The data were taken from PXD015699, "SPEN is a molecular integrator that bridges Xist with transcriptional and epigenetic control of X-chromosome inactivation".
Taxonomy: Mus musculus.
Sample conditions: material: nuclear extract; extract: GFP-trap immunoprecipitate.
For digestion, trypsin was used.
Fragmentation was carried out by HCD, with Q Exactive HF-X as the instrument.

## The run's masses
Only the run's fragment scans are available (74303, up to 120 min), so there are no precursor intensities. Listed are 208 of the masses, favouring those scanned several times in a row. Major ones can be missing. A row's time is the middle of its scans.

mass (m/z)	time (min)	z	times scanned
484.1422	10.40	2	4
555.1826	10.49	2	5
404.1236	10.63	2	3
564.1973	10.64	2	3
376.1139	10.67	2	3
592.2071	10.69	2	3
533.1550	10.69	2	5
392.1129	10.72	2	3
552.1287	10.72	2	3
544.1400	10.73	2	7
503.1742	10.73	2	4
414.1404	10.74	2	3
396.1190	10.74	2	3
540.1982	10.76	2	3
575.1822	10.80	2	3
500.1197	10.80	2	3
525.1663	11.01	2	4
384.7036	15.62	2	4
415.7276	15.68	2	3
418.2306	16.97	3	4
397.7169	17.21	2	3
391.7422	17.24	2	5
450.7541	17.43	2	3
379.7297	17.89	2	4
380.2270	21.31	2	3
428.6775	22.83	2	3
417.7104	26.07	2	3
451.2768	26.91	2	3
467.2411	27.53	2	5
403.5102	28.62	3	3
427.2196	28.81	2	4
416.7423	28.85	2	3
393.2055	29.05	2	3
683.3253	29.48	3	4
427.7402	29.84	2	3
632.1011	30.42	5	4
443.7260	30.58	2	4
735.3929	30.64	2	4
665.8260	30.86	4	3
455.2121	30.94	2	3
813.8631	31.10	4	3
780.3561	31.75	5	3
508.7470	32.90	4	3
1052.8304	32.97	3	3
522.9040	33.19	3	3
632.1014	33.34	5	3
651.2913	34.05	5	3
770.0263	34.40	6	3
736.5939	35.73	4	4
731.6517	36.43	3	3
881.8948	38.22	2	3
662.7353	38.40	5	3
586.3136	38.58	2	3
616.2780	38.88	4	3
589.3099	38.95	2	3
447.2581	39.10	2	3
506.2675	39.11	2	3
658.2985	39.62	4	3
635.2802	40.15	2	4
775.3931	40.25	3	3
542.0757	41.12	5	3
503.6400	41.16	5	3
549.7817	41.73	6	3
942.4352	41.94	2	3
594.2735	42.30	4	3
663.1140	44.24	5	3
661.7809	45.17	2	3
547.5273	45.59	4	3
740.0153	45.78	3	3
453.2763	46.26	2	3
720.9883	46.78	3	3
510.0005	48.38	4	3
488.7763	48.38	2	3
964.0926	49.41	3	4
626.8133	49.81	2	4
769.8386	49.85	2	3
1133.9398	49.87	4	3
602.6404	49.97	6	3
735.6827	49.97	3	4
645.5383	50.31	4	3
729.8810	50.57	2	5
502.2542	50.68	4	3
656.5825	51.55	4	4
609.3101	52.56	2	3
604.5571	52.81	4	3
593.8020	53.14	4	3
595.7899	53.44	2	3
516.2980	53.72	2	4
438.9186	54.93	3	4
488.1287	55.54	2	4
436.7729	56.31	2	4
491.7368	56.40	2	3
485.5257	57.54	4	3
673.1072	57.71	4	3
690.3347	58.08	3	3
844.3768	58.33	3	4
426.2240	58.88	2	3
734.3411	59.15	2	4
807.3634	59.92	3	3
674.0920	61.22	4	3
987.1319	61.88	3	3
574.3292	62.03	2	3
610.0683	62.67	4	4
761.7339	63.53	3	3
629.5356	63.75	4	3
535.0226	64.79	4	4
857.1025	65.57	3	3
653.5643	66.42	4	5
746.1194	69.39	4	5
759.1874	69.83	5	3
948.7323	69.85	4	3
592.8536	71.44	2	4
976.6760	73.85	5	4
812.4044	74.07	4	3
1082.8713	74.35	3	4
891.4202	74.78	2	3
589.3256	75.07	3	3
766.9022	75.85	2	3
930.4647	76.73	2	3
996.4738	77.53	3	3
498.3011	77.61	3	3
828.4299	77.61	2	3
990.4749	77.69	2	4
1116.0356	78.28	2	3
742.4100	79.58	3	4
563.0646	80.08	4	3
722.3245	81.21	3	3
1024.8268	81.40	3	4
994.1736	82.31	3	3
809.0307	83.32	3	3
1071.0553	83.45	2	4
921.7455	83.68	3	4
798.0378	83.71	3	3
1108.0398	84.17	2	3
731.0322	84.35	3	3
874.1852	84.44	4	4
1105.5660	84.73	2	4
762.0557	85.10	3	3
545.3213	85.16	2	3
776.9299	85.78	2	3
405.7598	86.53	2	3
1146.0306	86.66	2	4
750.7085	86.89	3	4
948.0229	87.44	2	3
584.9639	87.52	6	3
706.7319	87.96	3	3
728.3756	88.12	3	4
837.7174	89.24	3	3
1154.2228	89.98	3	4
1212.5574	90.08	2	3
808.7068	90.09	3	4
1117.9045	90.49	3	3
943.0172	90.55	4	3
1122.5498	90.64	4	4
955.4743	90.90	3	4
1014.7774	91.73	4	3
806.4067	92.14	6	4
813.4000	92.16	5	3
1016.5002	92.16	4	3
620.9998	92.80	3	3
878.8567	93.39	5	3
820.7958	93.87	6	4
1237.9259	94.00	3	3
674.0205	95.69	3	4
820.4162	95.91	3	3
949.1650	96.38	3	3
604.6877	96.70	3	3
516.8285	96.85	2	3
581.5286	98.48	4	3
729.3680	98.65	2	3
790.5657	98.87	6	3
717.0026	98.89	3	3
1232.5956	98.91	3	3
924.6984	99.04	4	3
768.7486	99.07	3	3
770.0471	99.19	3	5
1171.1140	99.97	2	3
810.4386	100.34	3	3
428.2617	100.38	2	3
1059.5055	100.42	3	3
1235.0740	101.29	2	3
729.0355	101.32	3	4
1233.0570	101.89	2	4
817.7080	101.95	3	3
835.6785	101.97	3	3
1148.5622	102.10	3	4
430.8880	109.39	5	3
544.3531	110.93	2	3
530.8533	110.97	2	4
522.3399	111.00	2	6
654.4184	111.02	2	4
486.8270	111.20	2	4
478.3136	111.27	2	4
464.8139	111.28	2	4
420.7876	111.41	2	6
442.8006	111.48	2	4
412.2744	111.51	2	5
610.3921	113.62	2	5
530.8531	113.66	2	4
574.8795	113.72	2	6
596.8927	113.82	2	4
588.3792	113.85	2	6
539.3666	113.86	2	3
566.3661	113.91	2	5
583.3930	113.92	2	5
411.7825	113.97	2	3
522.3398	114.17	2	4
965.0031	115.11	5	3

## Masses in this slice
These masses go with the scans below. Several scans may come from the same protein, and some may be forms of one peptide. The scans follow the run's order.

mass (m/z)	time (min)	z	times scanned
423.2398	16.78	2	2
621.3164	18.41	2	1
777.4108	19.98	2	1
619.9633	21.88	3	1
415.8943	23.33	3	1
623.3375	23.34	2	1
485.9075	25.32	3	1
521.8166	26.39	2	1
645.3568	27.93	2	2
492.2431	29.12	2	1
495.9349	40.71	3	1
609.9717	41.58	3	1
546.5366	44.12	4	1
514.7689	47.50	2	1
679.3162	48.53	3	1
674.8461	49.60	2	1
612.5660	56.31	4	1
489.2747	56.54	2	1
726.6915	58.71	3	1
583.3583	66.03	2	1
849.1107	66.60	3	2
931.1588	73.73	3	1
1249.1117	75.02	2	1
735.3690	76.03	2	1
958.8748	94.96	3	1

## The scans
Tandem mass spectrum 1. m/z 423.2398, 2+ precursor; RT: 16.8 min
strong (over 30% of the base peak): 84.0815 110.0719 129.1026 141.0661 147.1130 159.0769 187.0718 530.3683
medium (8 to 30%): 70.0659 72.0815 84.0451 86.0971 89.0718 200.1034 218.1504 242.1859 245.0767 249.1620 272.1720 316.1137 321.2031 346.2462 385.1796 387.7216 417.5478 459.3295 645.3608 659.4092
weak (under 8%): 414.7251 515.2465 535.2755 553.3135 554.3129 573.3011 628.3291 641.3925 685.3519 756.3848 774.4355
What each peak is:
- 129.1026: y1-H2O
- 84.0815: Imm-K-NH3
- 187.0718: b2
- 147.1130: y1
- 159.0769: a2
- 530.3683: y5
- 321.2031: y6-H2O^2+
- 659.4092: y6
- 218.1504: y2
- 86.0971: Imm-L/I
- 316.1137: b3
- 459.3295: y4
- 387.7216: y7^2+
- 84.0451: Imm-E-H2O
- 346.2462: y3
- 245.0767: int(DE)
- 242.1859: int(LK)
- 774.4355: y7
- 414.7251: prec-NH3^2+
- 641.3925: y6-H2O
- 628.3291: b6
Sequence: ADEALKAK
How sure: confident, 99%
Close rivals: nothing close
Protein: Serine/Arginine-related protein 53 (Rsrc1, Q9DBU6)

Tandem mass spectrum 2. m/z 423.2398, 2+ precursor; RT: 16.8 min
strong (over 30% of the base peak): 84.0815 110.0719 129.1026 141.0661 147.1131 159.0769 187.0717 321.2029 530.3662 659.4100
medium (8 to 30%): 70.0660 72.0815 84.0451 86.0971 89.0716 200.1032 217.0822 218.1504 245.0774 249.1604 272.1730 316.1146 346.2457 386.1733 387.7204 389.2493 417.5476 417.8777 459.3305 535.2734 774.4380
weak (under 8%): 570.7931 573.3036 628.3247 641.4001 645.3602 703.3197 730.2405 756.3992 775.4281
The same precursor as scan 1 and at about the same time. Shared peaks include scan 1's y1, y2, y3, y4, y5, y6, y7 and y7^2+.
What each peak is:
- 129.1026: y1-H2O
- 187.0717: b2
- 159.0769: a2
- 84.0815: Imm-K-NH3
- 147.1131: y1
- 530.3662: y5
- 321.2029: y6-H2O^2+
- 659.4100: y6
- 316.1146: b3
- 218.1504: y2
- 459.3305: y4
- 86.0971: Imm-L/I
- 346.2457: y3
- 84.0451: Imm-E-H2O
- 387.7204: y7^2+
- 774.4380: y7
- 245.0774: int(DE)
- 217.0822: int(DE-CO)
- 641.4001: y6-H2O
Sequence: ADEALKAK
How sure: confident, 99%
Close rivals: nothing close
Protein: Serine/Arginine-related protein 53 (Rsrc1, Q9DBU6)

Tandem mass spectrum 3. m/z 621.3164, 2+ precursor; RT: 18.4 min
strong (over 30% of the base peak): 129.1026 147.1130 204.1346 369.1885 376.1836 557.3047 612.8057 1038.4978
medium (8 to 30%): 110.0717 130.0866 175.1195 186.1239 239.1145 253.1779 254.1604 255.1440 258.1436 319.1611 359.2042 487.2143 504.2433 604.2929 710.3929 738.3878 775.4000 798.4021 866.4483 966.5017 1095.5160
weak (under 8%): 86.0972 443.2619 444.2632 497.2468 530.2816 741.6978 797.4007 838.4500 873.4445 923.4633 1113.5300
What each peak is:
- 204.1346: y2
- 129.1026: y1-H2O
- 1038.4978: b9
- 369.1885: b3
- 612.8057: prec-NH3^2+
- 147.1130: y1
- 376.1836: y4
- 866.4483: b7
- 186.1239: y2-H2O
- 738.3878: b6
- 130.0866: y1-NH3
- 254.1604: b2
- 1095.5160: b10
- 319.1611: y3
- 710.3929: a6
- 487.2143: y5-NH3
- 504.2433: y5
- 86.0972: Imm-L/I
- 873.4445: y8
- 497.2468: b4
- 923.4633: b8
- 838.4500: a7
Sequence: RPDQQLQGDGK
How sure: confident, 99%
Close rivals: nothing close
Protein: SERPINE1 mRNA-binding protein 1 (Serbp1, Q9CY58)

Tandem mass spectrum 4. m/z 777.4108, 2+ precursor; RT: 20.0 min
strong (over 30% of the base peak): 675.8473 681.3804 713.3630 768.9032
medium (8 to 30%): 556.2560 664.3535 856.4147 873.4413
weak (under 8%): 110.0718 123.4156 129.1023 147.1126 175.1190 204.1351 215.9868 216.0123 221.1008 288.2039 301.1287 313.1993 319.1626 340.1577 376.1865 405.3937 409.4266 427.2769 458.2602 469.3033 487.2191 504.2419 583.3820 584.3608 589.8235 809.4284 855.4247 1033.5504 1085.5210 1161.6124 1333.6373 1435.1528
Relative to scan 3, the neutral mass is about 312.19 Da heavier. The peaks in common include that scan's y1, y2, y3, y4, y5 and y8. Shifted by that mass: that scan's b3 to 681.3804 (b6 here), b4 to 809.4284 (b7 here).
What each peak is:
- 675.8473: b12^2+
- 768.9032: prec-NH3^2+
- 681.3804: b6
- 873.4413: y8
- 856.4147: y8-NH3
- 664.3535: b6-NH3
- 469.3033: b4
- 204.1351: y2
- 129.1023: a2
- 1085.5210: y10
- 504.2419: y5
- 589.8235: b10^2+
- 855.4247: y8-H2O
- 376.1865: y4
- 1161.6124: b10-NH3
- 1033.5504: b9-NH3
- 809.4284: b7
- 313.1993: b3
- 487.2191: y5-NH3
- 319.1626: y3
- 147.1126: y1
Sequence: VGRRPDQQLQGDGK
How sure: confident, 99%
Close rivals: nothing close
Protein: SERPINE1 mRNA-binding protein 1 (Serbp1, Q9CY58)

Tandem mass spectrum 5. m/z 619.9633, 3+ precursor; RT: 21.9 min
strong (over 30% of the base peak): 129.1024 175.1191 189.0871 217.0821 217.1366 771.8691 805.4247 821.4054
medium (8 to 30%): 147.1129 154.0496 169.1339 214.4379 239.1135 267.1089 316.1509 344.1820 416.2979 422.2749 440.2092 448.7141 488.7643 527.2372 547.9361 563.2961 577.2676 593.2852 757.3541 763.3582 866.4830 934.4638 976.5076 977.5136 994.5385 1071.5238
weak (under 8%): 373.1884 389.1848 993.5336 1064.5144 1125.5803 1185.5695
What each peak is:
- 217.0821: b2
- 189.0871: a2
- 129.1024: y1-H2O
- 821.4054: y13^2+
- 771.8691: y12^2+
- 805.4247: y6
- 147.1129: y1
- 267.1089: int(HE)
- 416.2979: y3
- 934.4638: y7
- 763.3582: y12-NH3^2+
- 593.2852: y9^2+
- 547.9361: y13^3+
- 239.1135: int(HE-CO)
- 527.2372: b9^2+
- 316.1509: b3
- 1071.5238: y8
- 1185.5695: y9
Sequence: SEVNDKNHEMEEIRK
How sure: confident, 99%
Close rivals: nothing close
Protein: Structural maintenance of chromosomes protein 1A (Smc1a, Q9CU62)

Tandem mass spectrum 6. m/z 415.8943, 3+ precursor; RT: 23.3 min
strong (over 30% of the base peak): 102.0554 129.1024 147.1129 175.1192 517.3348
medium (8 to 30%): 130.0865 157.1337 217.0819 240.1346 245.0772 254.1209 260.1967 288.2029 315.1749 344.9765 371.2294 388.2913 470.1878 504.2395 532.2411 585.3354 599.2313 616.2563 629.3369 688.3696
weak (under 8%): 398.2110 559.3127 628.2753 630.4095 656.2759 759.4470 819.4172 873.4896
What each peak is:
- 129.1024: y1-H2O
- 102.0554: Imm-E
- 517.3348: y4
- 147.1129: y1
- 130.0865: y1-NH3
- 599.2313: b5-NH3
- 616.2563: b5
- 371.2294: y6-H2O^2+
- 470.1878: b4-NH3
- 260.1967: y2
- 388.2913: y3
- 630.4095: y5
Sequence: KDENEIEKLK
How sure: confident, 99%
Close rivals: nothing close
Protein: Structural maintenance of chromosomes protein 1A (Smc1a, Q9CU62)

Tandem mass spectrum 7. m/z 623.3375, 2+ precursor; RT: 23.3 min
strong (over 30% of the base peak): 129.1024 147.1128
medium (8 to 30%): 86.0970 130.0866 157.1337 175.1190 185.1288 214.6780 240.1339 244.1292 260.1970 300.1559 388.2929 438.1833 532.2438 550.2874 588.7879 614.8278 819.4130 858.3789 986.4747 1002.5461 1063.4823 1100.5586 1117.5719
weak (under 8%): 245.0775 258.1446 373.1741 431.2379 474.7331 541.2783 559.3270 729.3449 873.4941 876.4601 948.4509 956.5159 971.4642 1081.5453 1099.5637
Same neutral mass as scan 6, in a different charge state and at about the same time. Shared peaks include scan 6's y1, y2 and y3.
What each peak is:
- 129.1024: y1-H2O
- 147.1128: y1
- 614.8278: prec-NH3^2+
- 86.0970: Imm-L/I
- 260.1970: y2
- 1117.5719: y9
- 130.0866: y1-NH3
- 240.1339: int(EK-H2O)
- 858.3789: b7
- 986.4747: b8
- 1002.5461: y8
- 1100.5586: y9-NH3
- 550.2874: b9^2+
- 388.2929: y3
- 244.1292: b2
- 1099.5637: b9
- 258.1446: int(EK)
- 873.4941: y7
- 245.0775: int(DE)
- 541.2783: b9-H2O^2+
- 729.3449: b6
- 373.1741: b3
- 1081.5453: b9-H2O
Sequence: KDENEIEKLK
How sure: confident, 99%
Close rivals: nothing close
Protein: Structural maintenance of chromosomes protein 1A (Smc1a, Q9CU62)
Probable second peptide in the scan: ALDEMEKQQR, 2+, precursor 624.31. Ions: y1 175.1190, b2 185.1288, b3 300.1559, y3 431.2379, y4 559.3270, y6 819.4130, y7 948.4509, y8 1063.4823

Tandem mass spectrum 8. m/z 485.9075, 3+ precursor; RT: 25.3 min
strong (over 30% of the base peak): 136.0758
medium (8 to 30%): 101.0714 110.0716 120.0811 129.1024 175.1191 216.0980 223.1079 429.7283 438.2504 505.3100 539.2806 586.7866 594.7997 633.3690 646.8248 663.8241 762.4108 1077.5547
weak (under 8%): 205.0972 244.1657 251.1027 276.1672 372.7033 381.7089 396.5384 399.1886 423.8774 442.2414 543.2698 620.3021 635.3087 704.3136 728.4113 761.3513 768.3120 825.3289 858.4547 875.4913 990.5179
What each peak is:
- 136.0758: Imm-Y
- 223.1079: a2
- 175.1191: y1
- 594.7997: y10-NH3^2+
- 539.2806: y9^2+
- 633.3690: y5
- 762.4108: y6
- 216.0980: int(SQ)
- 646.8248: y11^2+
- 505.3100: y4
- 1077.5547: y9
- 438.2504: y7^2+
- 101.0714: Imm-Q
- 251.1027: b2
- 276.1672: y2
- 875.4913: y7
- 990.5179: y8
- 381.7089: y6^2+
- 372.7033: y6-H2O^2+
Sequence: YSQSDLEQTKTR
How sure: confident, 99%
Close rivals: nothing close
Protein: Structural maintenance of chromosomes protein 1A (Smc1a, Q9CU62)

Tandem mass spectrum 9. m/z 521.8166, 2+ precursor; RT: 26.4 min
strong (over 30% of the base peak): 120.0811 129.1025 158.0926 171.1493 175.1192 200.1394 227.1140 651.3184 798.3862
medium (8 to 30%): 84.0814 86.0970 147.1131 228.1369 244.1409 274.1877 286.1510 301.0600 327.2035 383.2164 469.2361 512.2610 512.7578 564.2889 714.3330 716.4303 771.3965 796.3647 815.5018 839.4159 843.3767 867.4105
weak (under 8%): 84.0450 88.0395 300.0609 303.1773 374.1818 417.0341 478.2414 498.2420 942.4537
What each peak is:
- 200.1394: a2
- 129.1025: y1-H2O
- 86.0970: Imm-L/I
- 84.0814: Imm-K-NH3
- 147.1131: y1
- 228.1369: b2
- 815.5018: y7
- 716.4303: y6
- 327.2035: b3
- 84.0450: Imm-E-H2O
Sequence: NLVLQEAKK
How sure: fairly confident, 90%
Close rivals: nothing close
Protein: Zinc finger, C3H1-type containing (Zfc3h1, B2RT41)
Probable second peptide in the scan: SRFSGGFGAR, 2+, precursor 521.27. Ions: y1 175.1192, b2 244.1409, y3 303.1773, b4 478.2414, y6 564.2889, y7 651.3184, y8 798.3862, b9 867.4105

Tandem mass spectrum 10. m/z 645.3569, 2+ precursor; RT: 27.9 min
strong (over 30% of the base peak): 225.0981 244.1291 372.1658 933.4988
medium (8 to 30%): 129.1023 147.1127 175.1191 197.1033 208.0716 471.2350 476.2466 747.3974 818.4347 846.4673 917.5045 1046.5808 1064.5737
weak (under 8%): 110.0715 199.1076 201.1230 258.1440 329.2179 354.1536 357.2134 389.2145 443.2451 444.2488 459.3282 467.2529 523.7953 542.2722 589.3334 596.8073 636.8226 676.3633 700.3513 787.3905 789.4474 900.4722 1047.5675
What each peak is:
- 244.1291: b3
- 933.4988: y10
- 129.1023: y1-H2O
- 846.4673: y9
- 1046.5808: y11
- 147.1127: y1
- 523.7953: y11^2+
- 258.1440: int(ISG)
- 467.2529: y10^2+
- 357.2134: b4
- 201.1230: y2-NH3
- 459.3282: y4
- 789.4474: y8
- 329.2179: y3-NH3
- 444.2488: b5
Sequence: SGVISGGASDLKAK
How sure: fairly confident, 90%
Close rivals: nothing close
Protein: Structural maintenance of chromosomes protein 1A (Smc1a, Q9CU62)

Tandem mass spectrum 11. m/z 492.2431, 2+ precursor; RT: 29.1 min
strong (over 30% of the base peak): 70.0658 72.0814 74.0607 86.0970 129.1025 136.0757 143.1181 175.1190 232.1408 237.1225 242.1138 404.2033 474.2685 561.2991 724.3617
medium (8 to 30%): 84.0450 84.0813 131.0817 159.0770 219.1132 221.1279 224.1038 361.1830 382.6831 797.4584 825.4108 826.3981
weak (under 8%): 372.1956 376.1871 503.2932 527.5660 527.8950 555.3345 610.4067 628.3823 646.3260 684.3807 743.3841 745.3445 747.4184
What each peak is:
- 561.2991: y5
- 136.0757: Imm-Y
- 175.1190: y1
- 86.0970: Imm-L/I
- 724.3617: y6
- 242.1138: b3-H2O
- 74.0607: Imm-T
- 232.1408: y2
- 474.2685: y4
- 404.2033: y7-H2O^2+
- 159.0770: b2
- 131.0817: a2
- 825.4108: y7
- 361.1830: y3
- 84.0450: Imm-E-H2O
Sequence: ASTYSLEGR
How sure: confident, 99%
Close rivals: nothing close
Protein: NHS-like protein 1 (Nhsl1, Q8CAF4)

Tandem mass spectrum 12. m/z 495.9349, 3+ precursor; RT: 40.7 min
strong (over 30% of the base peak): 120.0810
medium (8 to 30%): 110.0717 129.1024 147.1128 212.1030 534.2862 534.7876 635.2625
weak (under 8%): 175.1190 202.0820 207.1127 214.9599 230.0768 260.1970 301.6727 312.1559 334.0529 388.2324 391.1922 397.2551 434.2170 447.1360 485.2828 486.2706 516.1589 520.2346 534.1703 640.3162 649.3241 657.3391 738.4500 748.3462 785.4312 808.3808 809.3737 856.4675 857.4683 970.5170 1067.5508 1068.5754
What each peak is:
- 635.2625: y5
- 175.1190: y1
- 520.2346: y4
- 391.1922: y3
- 748.3462: y6
- 738.4500: b7
Sequence: VKIPVSNLDEESR
How sure: fairly confident, 90%
Close rivals: nothing close
Protein: a variant or close relative of NHS-like protein 1 (Nhsl1, Q8CAF4)

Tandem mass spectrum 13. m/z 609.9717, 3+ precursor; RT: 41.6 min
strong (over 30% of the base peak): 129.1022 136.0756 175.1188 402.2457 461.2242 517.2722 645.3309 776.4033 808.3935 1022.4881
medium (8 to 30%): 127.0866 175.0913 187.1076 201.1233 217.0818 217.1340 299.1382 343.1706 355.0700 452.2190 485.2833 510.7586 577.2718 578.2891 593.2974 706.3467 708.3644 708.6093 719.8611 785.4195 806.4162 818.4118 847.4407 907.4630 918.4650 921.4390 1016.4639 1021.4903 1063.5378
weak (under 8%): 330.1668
What each peak is:
- 808.3935: y6
- 461.2242: b8^2+
- 645.3309: y5
- 175.1188: y1
- 136.0756: Imm-Y
- 1022.4881: y8
- 402.2457: y3
- 517.2722: y4
- 907.4630: y7
- 452.2190: b8-H2O^2+
- 343.1706: b3
- 510.7586: b9^2+
- 577.2718: b5
- 921.4390: b8
- 806.4162: b7
Sequence: RADFSTKDVYQDLNR
How sure: leaning, 75%
Close rivals: nothing close

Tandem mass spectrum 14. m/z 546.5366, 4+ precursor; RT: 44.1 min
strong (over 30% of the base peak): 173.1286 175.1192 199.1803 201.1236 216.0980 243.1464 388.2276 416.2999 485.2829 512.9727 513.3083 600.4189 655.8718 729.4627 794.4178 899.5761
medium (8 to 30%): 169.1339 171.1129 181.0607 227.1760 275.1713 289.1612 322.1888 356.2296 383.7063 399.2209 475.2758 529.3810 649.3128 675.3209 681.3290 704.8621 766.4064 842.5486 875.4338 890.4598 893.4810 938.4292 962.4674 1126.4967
What each peak is:
- 729.4627: y6
- 600.4189: y5
- 216.0980: b2
- 899.5761: y8
- 416.2999: y3
- 529.3810: y4
- 890.4598: y16-H2O^2+
- 842.5486: y7
- 938.4292: b9
- 356.2296: y6-H2O^2+
Sequence: SQAVQEHASTNMGLEAIIRK
How sure: fairly confident, 90%
Close rivals: nothing close
Protein: Nuclear receptor corepressor 2 (Ncor2, Q9WU42)

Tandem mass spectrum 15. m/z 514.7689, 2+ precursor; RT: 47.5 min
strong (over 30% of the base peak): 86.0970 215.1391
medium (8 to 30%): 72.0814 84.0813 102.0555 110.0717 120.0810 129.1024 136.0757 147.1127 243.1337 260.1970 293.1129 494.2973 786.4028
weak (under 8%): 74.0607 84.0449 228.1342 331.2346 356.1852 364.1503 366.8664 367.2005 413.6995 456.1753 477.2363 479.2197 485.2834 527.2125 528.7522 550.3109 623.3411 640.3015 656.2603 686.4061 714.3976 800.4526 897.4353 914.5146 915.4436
What each peak is:
- 86.0970: Imm-L/I
- 215.1391: a2
- 129.1024: y1-H2O
- 136.0757: Imm-Y
- 84.0813: Imm-K-NH3
- 147.1127: y1
- 243.1337: b2
- 786.4028: y6
- 102.0555: Imm-E
- 293.1129: int(EY)
- 494.2973: y4
- 260.1970: y2
- 84.0449: Imm-E-H2O
- 331.2346: y3
- 915.4436: y7
- 456.1753: int(YEY)
- 527.2125: int(YEYA)
- 623.3411: y5
- 364.1503: int(EYA)
- 477.2363: int(EYAL)
- 897.4353: y7-H2O
Sequence: LEYEYALK
How sure: confident, 99%
Close rivals: nothing close
Protein: Zinc finger, C3H1-type containing (Zfc3h1, B2RT41)

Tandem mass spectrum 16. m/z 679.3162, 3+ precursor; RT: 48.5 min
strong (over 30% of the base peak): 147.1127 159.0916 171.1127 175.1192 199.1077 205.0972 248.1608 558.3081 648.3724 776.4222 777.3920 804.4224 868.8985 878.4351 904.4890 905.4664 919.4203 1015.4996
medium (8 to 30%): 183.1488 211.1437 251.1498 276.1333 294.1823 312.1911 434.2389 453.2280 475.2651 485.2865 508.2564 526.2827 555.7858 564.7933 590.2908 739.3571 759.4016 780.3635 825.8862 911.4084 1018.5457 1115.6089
What each peak is:
- 171.1127: a2
- 199.1077: b2
- 878.4351: y7
- 868.8985: y15^2+
- 147.1127: y1
- 919.4203: y16^2+
- 248.1608: y2
- 1015.4996: y8
- 159.0916: Imm-W
- 777.3920: y6
- 739.3571: y12^2+
- 555.7858: y9-H2O^2+
- 251.1498: int(LH)
- 564.7933: y9^2+
- 508.2564: y8^2+
- 434.2389: y3
Sequence: TPTSGDFSDLHTQTNWTK
How sure: confident, 99%
Close rivals: nothing close
Protein: NHS-like protein 1 (Nhsl1, Q8CAF4)
Probable second peptide in the scan: VGSPLTLTDAQTR, 2+, precursor 679.87. Ions: y1 175.1192, y4 475.2651, y5 590.2908, y7 804.4224, y8 905.4664, y9 1018.5457, y10 1115.6089

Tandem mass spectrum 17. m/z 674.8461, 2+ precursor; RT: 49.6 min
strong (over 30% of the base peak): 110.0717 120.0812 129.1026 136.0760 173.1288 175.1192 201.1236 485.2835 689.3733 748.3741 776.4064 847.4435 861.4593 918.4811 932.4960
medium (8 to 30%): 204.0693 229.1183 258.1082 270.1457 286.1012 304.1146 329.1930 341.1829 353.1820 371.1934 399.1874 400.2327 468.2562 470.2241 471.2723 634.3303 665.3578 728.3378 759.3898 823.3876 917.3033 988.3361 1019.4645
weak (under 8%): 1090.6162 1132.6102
What each peak is:
- 175.1192: y1
- 861.4593: y8
- 748.3741: y7
- 932.4960: y9
- 136.0760: Imm-Y
- 634.3303: y6
- 286.1012: b3-H2O
- 399.1874: b4-H2O
- 471.2723: y5
- 470.2241: b5-H2O
- 329.1930: y3
- 304.1146: b3
- 400.2327: y4
- 1132.6102: y11
Sequence: ESSLALNYAAGPR
How sure: confident, 99%
Close rivals: nothing close
Protein: Nuclear receptor corepressor 2 (Ncor2, Q9WU42)

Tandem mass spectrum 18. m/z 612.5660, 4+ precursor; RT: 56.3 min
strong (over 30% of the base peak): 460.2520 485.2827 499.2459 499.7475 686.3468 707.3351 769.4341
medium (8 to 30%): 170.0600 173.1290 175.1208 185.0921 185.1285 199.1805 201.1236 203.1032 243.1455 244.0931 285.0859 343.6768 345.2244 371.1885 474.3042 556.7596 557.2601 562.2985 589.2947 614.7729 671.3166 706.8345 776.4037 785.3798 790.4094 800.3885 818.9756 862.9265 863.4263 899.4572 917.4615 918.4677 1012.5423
What each peak is:
- 686.3468: y6
- 460.2520: y4
- 790.4094: b6
- 343.6768: y6^2+
- 562.2985: b4
- 175.1208: y1
- 800.3885: y7
- 589.2947: y5
- 899.4572: y8
- 345.2244: y3
- 1012.5423: y9
Sequence: LRYEIDTGEETKLVNPEDVAR
How sure: confident, 99%
Close rivals: nothing close
Protein: Heat shock 70 kDa protein 14 (Hspa14, Q99M31)

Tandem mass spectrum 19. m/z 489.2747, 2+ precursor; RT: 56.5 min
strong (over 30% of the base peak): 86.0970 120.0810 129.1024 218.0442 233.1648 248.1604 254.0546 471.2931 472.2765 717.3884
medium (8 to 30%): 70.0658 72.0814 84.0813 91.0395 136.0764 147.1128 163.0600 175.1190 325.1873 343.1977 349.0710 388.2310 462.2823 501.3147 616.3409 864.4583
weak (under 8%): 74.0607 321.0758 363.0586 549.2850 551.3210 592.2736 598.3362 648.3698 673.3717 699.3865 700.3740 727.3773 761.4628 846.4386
What each peak is:
- 86.0970: Imm-L/I
- 120.0810: Imm-F
- 233.1648: a2
- 717.3884: y6
- 72.0814: Imm-V
- 501.3147: y4
- 175.1190: y1
- 616.3409: y5
- 388.2310: y3
- 864.4583: y7
- 74.0607: Imm-T
- 598.3362: y5-H2O
Sequence: LFTDLVNR
How sure: confident, 99%
Close rivals: nothing close
Protein: Zinc finger, C3H1-type containing (Zfc3h1, B2RT41)

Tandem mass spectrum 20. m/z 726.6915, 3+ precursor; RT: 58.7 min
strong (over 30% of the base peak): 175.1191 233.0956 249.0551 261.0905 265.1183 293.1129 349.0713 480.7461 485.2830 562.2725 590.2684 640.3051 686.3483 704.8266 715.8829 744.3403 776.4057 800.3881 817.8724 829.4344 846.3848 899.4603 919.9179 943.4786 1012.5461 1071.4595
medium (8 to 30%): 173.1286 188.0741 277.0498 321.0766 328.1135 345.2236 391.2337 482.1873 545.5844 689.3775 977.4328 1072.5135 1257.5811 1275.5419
Relative to scan 18, the neutral mass is about 269.18 Da lighter. The peaks in common include scan 18's y1, y3, y6, y7, y8 and y9. Moved by the same mass: scan 18's b4 to 293.1129 (b2 here).
What each peak is:
- 265.1183: a2
- 293.1129: b2
- 899.4603: y8
- 640.3051: b11^2+
- 686.3483: y6
- 800.3881: y7
- 829.4344: y15^2+
- 943.4786: y17^2+
- 175.1191: y1
- 1012.5461: y9
- 345.2236: y3
Sequence: YEIDTGEETKLVNPEDVAR
How sure: fairly confident, 90%
Close rivals: nothing close
Protein: Heat shock 70 kDa protein 14 (Hspa14, Q99M31)

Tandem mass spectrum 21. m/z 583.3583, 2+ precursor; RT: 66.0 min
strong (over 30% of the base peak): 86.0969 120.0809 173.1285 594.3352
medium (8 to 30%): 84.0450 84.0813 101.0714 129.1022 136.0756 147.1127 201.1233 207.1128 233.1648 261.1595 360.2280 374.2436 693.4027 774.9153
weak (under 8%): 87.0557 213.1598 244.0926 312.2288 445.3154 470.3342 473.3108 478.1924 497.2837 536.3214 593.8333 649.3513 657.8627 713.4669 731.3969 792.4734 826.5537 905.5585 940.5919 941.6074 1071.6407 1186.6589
What each peak is:
- 86.0969: Imm-L/I
- 594.3352: y5
- 120.0809: Imm-F
- 261.1595: b2
- 233.1648: a2
- 374.2436: b3
- 693.4027: y6
- 101.0714: Imm-Q
- 84.0450: Imm-Q-NH3
- 360.2280: int(FLV)
- 213.1598: int(LV)
- 792.4734: y7
- 473.3108: b4
- 905.5585: y8
- 497.2837: y4
- 445.3154: a4
- 312.2288: int(LVV)
Sequence: LFLVVPPPQR
How sure: confident, 99%
Close rivals: nothing close
Protein: NHS-like protein 1 (Nhsl1, Q8CAF4)
Probable second peptide in the scan: SLSFQDMNLSRPLLK, 3+, precursor 583.65. Ions: y1 147.1127, b2 201.1233, y4 470.3342, y6 713.4669, y7 826.5537, y8 940.5919, y9 1071.6407, y10 1186.6589

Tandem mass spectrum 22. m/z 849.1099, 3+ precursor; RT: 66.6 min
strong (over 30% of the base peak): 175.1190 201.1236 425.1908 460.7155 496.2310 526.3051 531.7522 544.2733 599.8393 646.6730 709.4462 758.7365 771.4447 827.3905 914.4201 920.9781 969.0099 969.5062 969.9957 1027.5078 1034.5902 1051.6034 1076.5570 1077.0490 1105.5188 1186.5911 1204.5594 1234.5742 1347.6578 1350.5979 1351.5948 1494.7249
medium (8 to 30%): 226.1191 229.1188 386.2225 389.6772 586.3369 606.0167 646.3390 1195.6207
What each peak is:
- 175.1190: y1
- 526.3051: y10^2+
- 1494.7249: b14
- 758.7365: y21^3+
- 1051.6034: y10
- 1347.6578: b13
- 709.4462: y6
- 1234.5742: b12
- 599.8393: y11^2+
Sequence: GVDESGADRFTVLFPSGTPLPARR
How sure: tentative, 60%
Close rivals: nothing close
Protein: Heat shock 70 kDa protein 14 (Hspa14, Q99M31), if the peptide is right

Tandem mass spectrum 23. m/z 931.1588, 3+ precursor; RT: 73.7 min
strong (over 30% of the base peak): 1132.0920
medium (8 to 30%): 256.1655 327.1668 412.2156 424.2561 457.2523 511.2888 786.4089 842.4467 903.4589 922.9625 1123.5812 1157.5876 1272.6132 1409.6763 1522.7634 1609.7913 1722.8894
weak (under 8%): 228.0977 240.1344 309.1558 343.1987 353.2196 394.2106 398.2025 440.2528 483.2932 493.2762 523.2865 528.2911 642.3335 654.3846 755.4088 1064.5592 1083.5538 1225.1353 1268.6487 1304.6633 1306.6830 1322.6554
What each peak is:
- 1132.0920: y22^2+
- 1409.6763: y13
- 1609.7913: y15
- 457.2523: y4
- 1272.6132: y12
- 1123.5812: b23-H2O^2+
- 511.2888: b6-H2O
- 842.4467: y8
- 1157.5876: y11
- 327.1668: int(PGAT)
- 412.2156: b5-H2O
- 256.1655: b3
- 1722.8894: y16
- 1522.7634: y14
- 1268.6487: y25^2+
- 1225.1353: y24^2+
- 642.3335: y6
- 240.1344: int(APA)
- 528.2911: y5
- 1083.5538: y21^2+
- 755.4088: y7
- 343.1987: b4
Sequence: ALASSVPGATTLLSLHDSEVSLNAPANR
How sure: confident, 99%
Close rivals: nothing close
Protein: NHS-like protein 1 (Nhsl1, Q8CAF4)

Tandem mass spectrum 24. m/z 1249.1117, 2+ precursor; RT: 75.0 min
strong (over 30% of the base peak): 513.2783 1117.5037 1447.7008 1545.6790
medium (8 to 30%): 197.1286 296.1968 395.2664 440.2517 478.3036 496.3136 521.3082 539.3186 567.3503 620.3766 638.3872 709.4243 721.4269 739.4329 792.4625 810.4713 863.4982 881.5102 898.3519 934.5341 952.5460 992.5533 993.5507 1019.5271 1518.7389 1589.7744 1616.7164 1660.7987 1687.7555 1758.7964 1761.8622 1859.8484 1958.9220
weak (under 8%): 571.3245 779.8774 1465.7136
What each peak is:
- 1545.6790: y15
- 1447.7008: y15-H3PO4
- 513.2783: y5
- 1117.5037: y11
- 638.3872: b7
- 1019.5271: y11-H3PO4
- 881.5102: b10
- 1687.7555: y17
- 296.1968: int(PVV)
- 1616.7164: y16
- 539.3186: b6
- 1518.7389: y16-H3PO4
- 792.4625: b9-H2O
- 810.4713: b9
- 1589.7744: y17-H3PO4
- 395.2664: int(PVVV)
- 1859.8484: y19
- 1761.8622: y19-H3PO4
- 620.3766: b7-H2O
- 952.5460: b11
- 934.5341: b11-H2O
- 863.4982: b10-H2O
- 521.3082: b6-H2O
- 197.1286: int(PV)
- 567.3503: int(PVVVTA)
- 721.4269: b8-H2O
- 496.3136: int(PVVVT)
- 739.4329: b8
- 1758.7964: y18
- 1958.9220: y20
- 440.2517: b5
- 1660.7987: y18-H3PO4
Sequence: AATPVVVTAAAPAMEPGPSVS[Phospho]PGPSR
How sure: leaning, 75%
Close rivals: AATPVVVTAAAPAMEPGPS[Phospho]VSPGPSR, doubtful, 10%
The site of the modification is ambiguous.
Protein: Tripartite motif-containing 35 (Trim35, A0A0R4J031)

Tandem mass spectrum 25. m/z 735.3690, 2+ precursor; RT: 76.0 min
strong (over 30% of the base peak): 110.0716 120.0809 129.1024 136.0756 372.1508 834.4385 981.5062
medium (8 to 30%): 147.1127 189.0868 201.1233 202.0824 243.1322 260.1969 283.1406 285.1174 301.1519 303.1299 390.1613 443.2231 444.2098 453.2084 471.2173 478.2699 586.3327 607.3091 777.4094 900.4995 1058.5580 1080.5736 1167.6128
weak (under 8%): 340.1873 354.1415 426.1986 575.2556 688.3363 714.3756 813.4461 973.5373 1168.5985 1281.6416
What each peak is:
- 981.5062: y9
- 129.1024: y1-H2O
- 120.0809: Imm-F
- 834.4385: y8
- 372.1508: b4-H2O
- 147.1127: y1
- 390.1613: b4
- 189.0868: b2
- 478.2699: y4
- 777.4094: y7
- 471.2173: b5-H2O
- 202.0824: int(NS)
- 1080.5736: y10
- 283.1406: int(NSV-H2O)
- 607.3091: y5
- 285.1174: b3-H2O
- 260.1969: y2
- 301.1519: int(NSV)
- 1167.6128: y11
- 303.1299: b3
- 243.1322: int(LE)
- 1281.6416: y12
Sequence: STNSVFGGLESMIK
How sure: confident, 99%
Close rivals: nothing close
Protein: Zinc finger, C3H1-type containing (Zfc3h1, B2RT41)

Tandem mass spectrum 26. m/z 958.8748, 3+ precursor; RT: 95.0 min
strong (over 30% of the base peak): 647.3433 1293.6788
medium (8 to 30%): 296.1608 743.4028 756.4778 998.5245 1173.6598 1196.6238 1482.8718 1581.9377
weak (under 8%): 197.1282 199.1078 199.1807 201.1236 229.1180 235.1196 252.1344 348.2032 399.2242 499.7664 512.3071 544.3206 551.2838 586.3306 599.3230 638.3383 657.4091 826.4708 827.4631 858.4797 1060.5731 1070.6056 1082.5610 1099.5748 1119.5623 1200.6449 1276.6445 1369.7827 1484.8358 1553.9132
What each peak is:
- 647.3433: y13^2+
- 1293.6788: y13
- 1581.9377: b15
- 998.5245: y10
- 1196.6238: y12
- 1173.6598: b11
- 296.1608: int(PPT)
- 1482.8718: b14
- 743.4028: y7
- 499.7664: y10^2+
- 826.4708: b8
- 235.1196: int(PH)
- 638.3383: y13-H2O^2+
- 399.2242: b4
- 657.4091: int(PHLPVL)
- 1369.7827: b13
- 1099.5748: y11
- 1060.5731: b10
- 197.1282: int(VP)
- 199.1078: int(PT)
- 348.2032: int(PHL)
- 201.1236: int(LS)
- 512.3071: b5
- 544.3206: int(PHLPV)
- 1276.6445: y13-NH3
- 229.1180: int(ID)
- 551.2838: int(PPTPGT)
Sequence: GIIDLSQVPHLPVLVPPTPGTPATAIDR
How sure: fairly confident, 90%
Close rivals: nothing close
Protein: Nuclear receptor corepressor 2 (Ncor2, Q9WU42)

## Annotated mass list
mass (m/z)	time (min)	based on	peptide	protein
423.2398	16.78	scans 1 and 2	ADEALKAK	Rsrc1
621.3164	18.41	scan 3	RPDQQLQGDGK	Serbp1
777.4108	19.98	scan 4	VGRRPDQQLQGDGK	Serbp1
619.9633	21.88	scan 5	SEVNDKNHEMEEIRK	Smc1a
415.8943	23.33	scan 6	KDENEIEKLK	Smc1a
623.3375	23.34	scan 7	KDENEIEKLK	Smc1a
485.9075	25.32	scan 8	YSQSDLEQTKTR	Smc1a
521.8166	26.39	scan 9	NLVLQEAKK	Zfc3h1
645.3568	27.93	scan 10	SGVISGGASDLKAK	Smc1a
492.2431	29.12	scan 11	ASTYSLEGR	Nhsl1
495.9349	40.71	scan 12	VKIPVSNLDEESR	a variant or close relative of Nhsl1
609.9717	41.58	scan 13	RADFSTKDVYQDLNR (uncertain)	-
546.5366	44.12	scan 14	SQAVQEHASTNMGLEAIIRK	Ncor2
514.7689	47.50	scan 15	LEYEYALK	Zfc3h1
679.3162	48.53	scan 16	TPTSGDFSDLHTQTNWTK	Nhsl1
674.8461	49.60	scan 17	ESSLALNYAAGPR	Ncor2
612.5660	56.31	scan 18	LRYEIDTGEETKLVNPEDVAR	Hspa14
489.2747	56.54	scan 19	LFTDLVNR	Zfc3h1
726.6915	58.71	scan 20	YEIDTGEETKLVNPEDVAR	Hspa14
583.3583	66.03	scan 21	LFLVVPPPQR	Nhsl1
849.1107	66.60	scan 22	GVDESGADRFTVLFPSGTPLPARR (uncertain)	Hspa14, if the peptide is right
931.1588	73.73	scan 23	ALASSVPGATTLLSLHDSEVSLNAPANR	Nhsl1
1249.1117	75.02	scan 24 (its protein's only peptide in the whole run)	AATPVVVTAAAPAMEPGPSVS[Phospho]PGPSR (site uncertain)	Trim35 (rests on one peptide)
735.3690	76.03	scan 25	STNSVFGGLESMIK	Zfc3h1
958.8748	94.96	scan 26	GIIDLSQVPHLPVLVPPTPGTPATAIDR	Ncor2

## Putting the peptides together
- Scans 3 and 4: 2 peptides of SERPINE1 mRNA-binding protein 1 (Serbp1, Q9CY58). These scans cover residues 109-122 of its 407 residues.
- Scans 5, 6, 7, 8 and 10: 4 peptides of Structural maintenance of chromosomes protein 1A (Smc1a, Q9CU62). These scans cover residues 649-662, 714-725, 844-853 and 882-896 of its 1233 residues.
- Scans 9, 15, 19 and 25: 4 peptides of Zinc finger, C3H1-type containing (Zfc3h1, B2RT41). These scans cover residues 729-742, 852-860, 975-982 and 1811-1818 of its 1992 residues.
- Scans 11, 12, 16, 21 and 23: 5 peptides of NHS-like protein 1 (Nhsl1, Q8CAF4) or of its close relatives.
- Scans 14, 17 and 26: 3 peptides of Nuclear receptor corepressor 2 (Ncor2, Q9WU42). These scans cover residues 1688-1728 and 2283-2302 of its 2472 residues.
- Scans 18 and 20: 2 peptides of Heat shock 70 kDa protein 14 (Hspa14, Q99M31). These scans cover residues 98-118 of its 509 residues. Scan 22 may belong here too.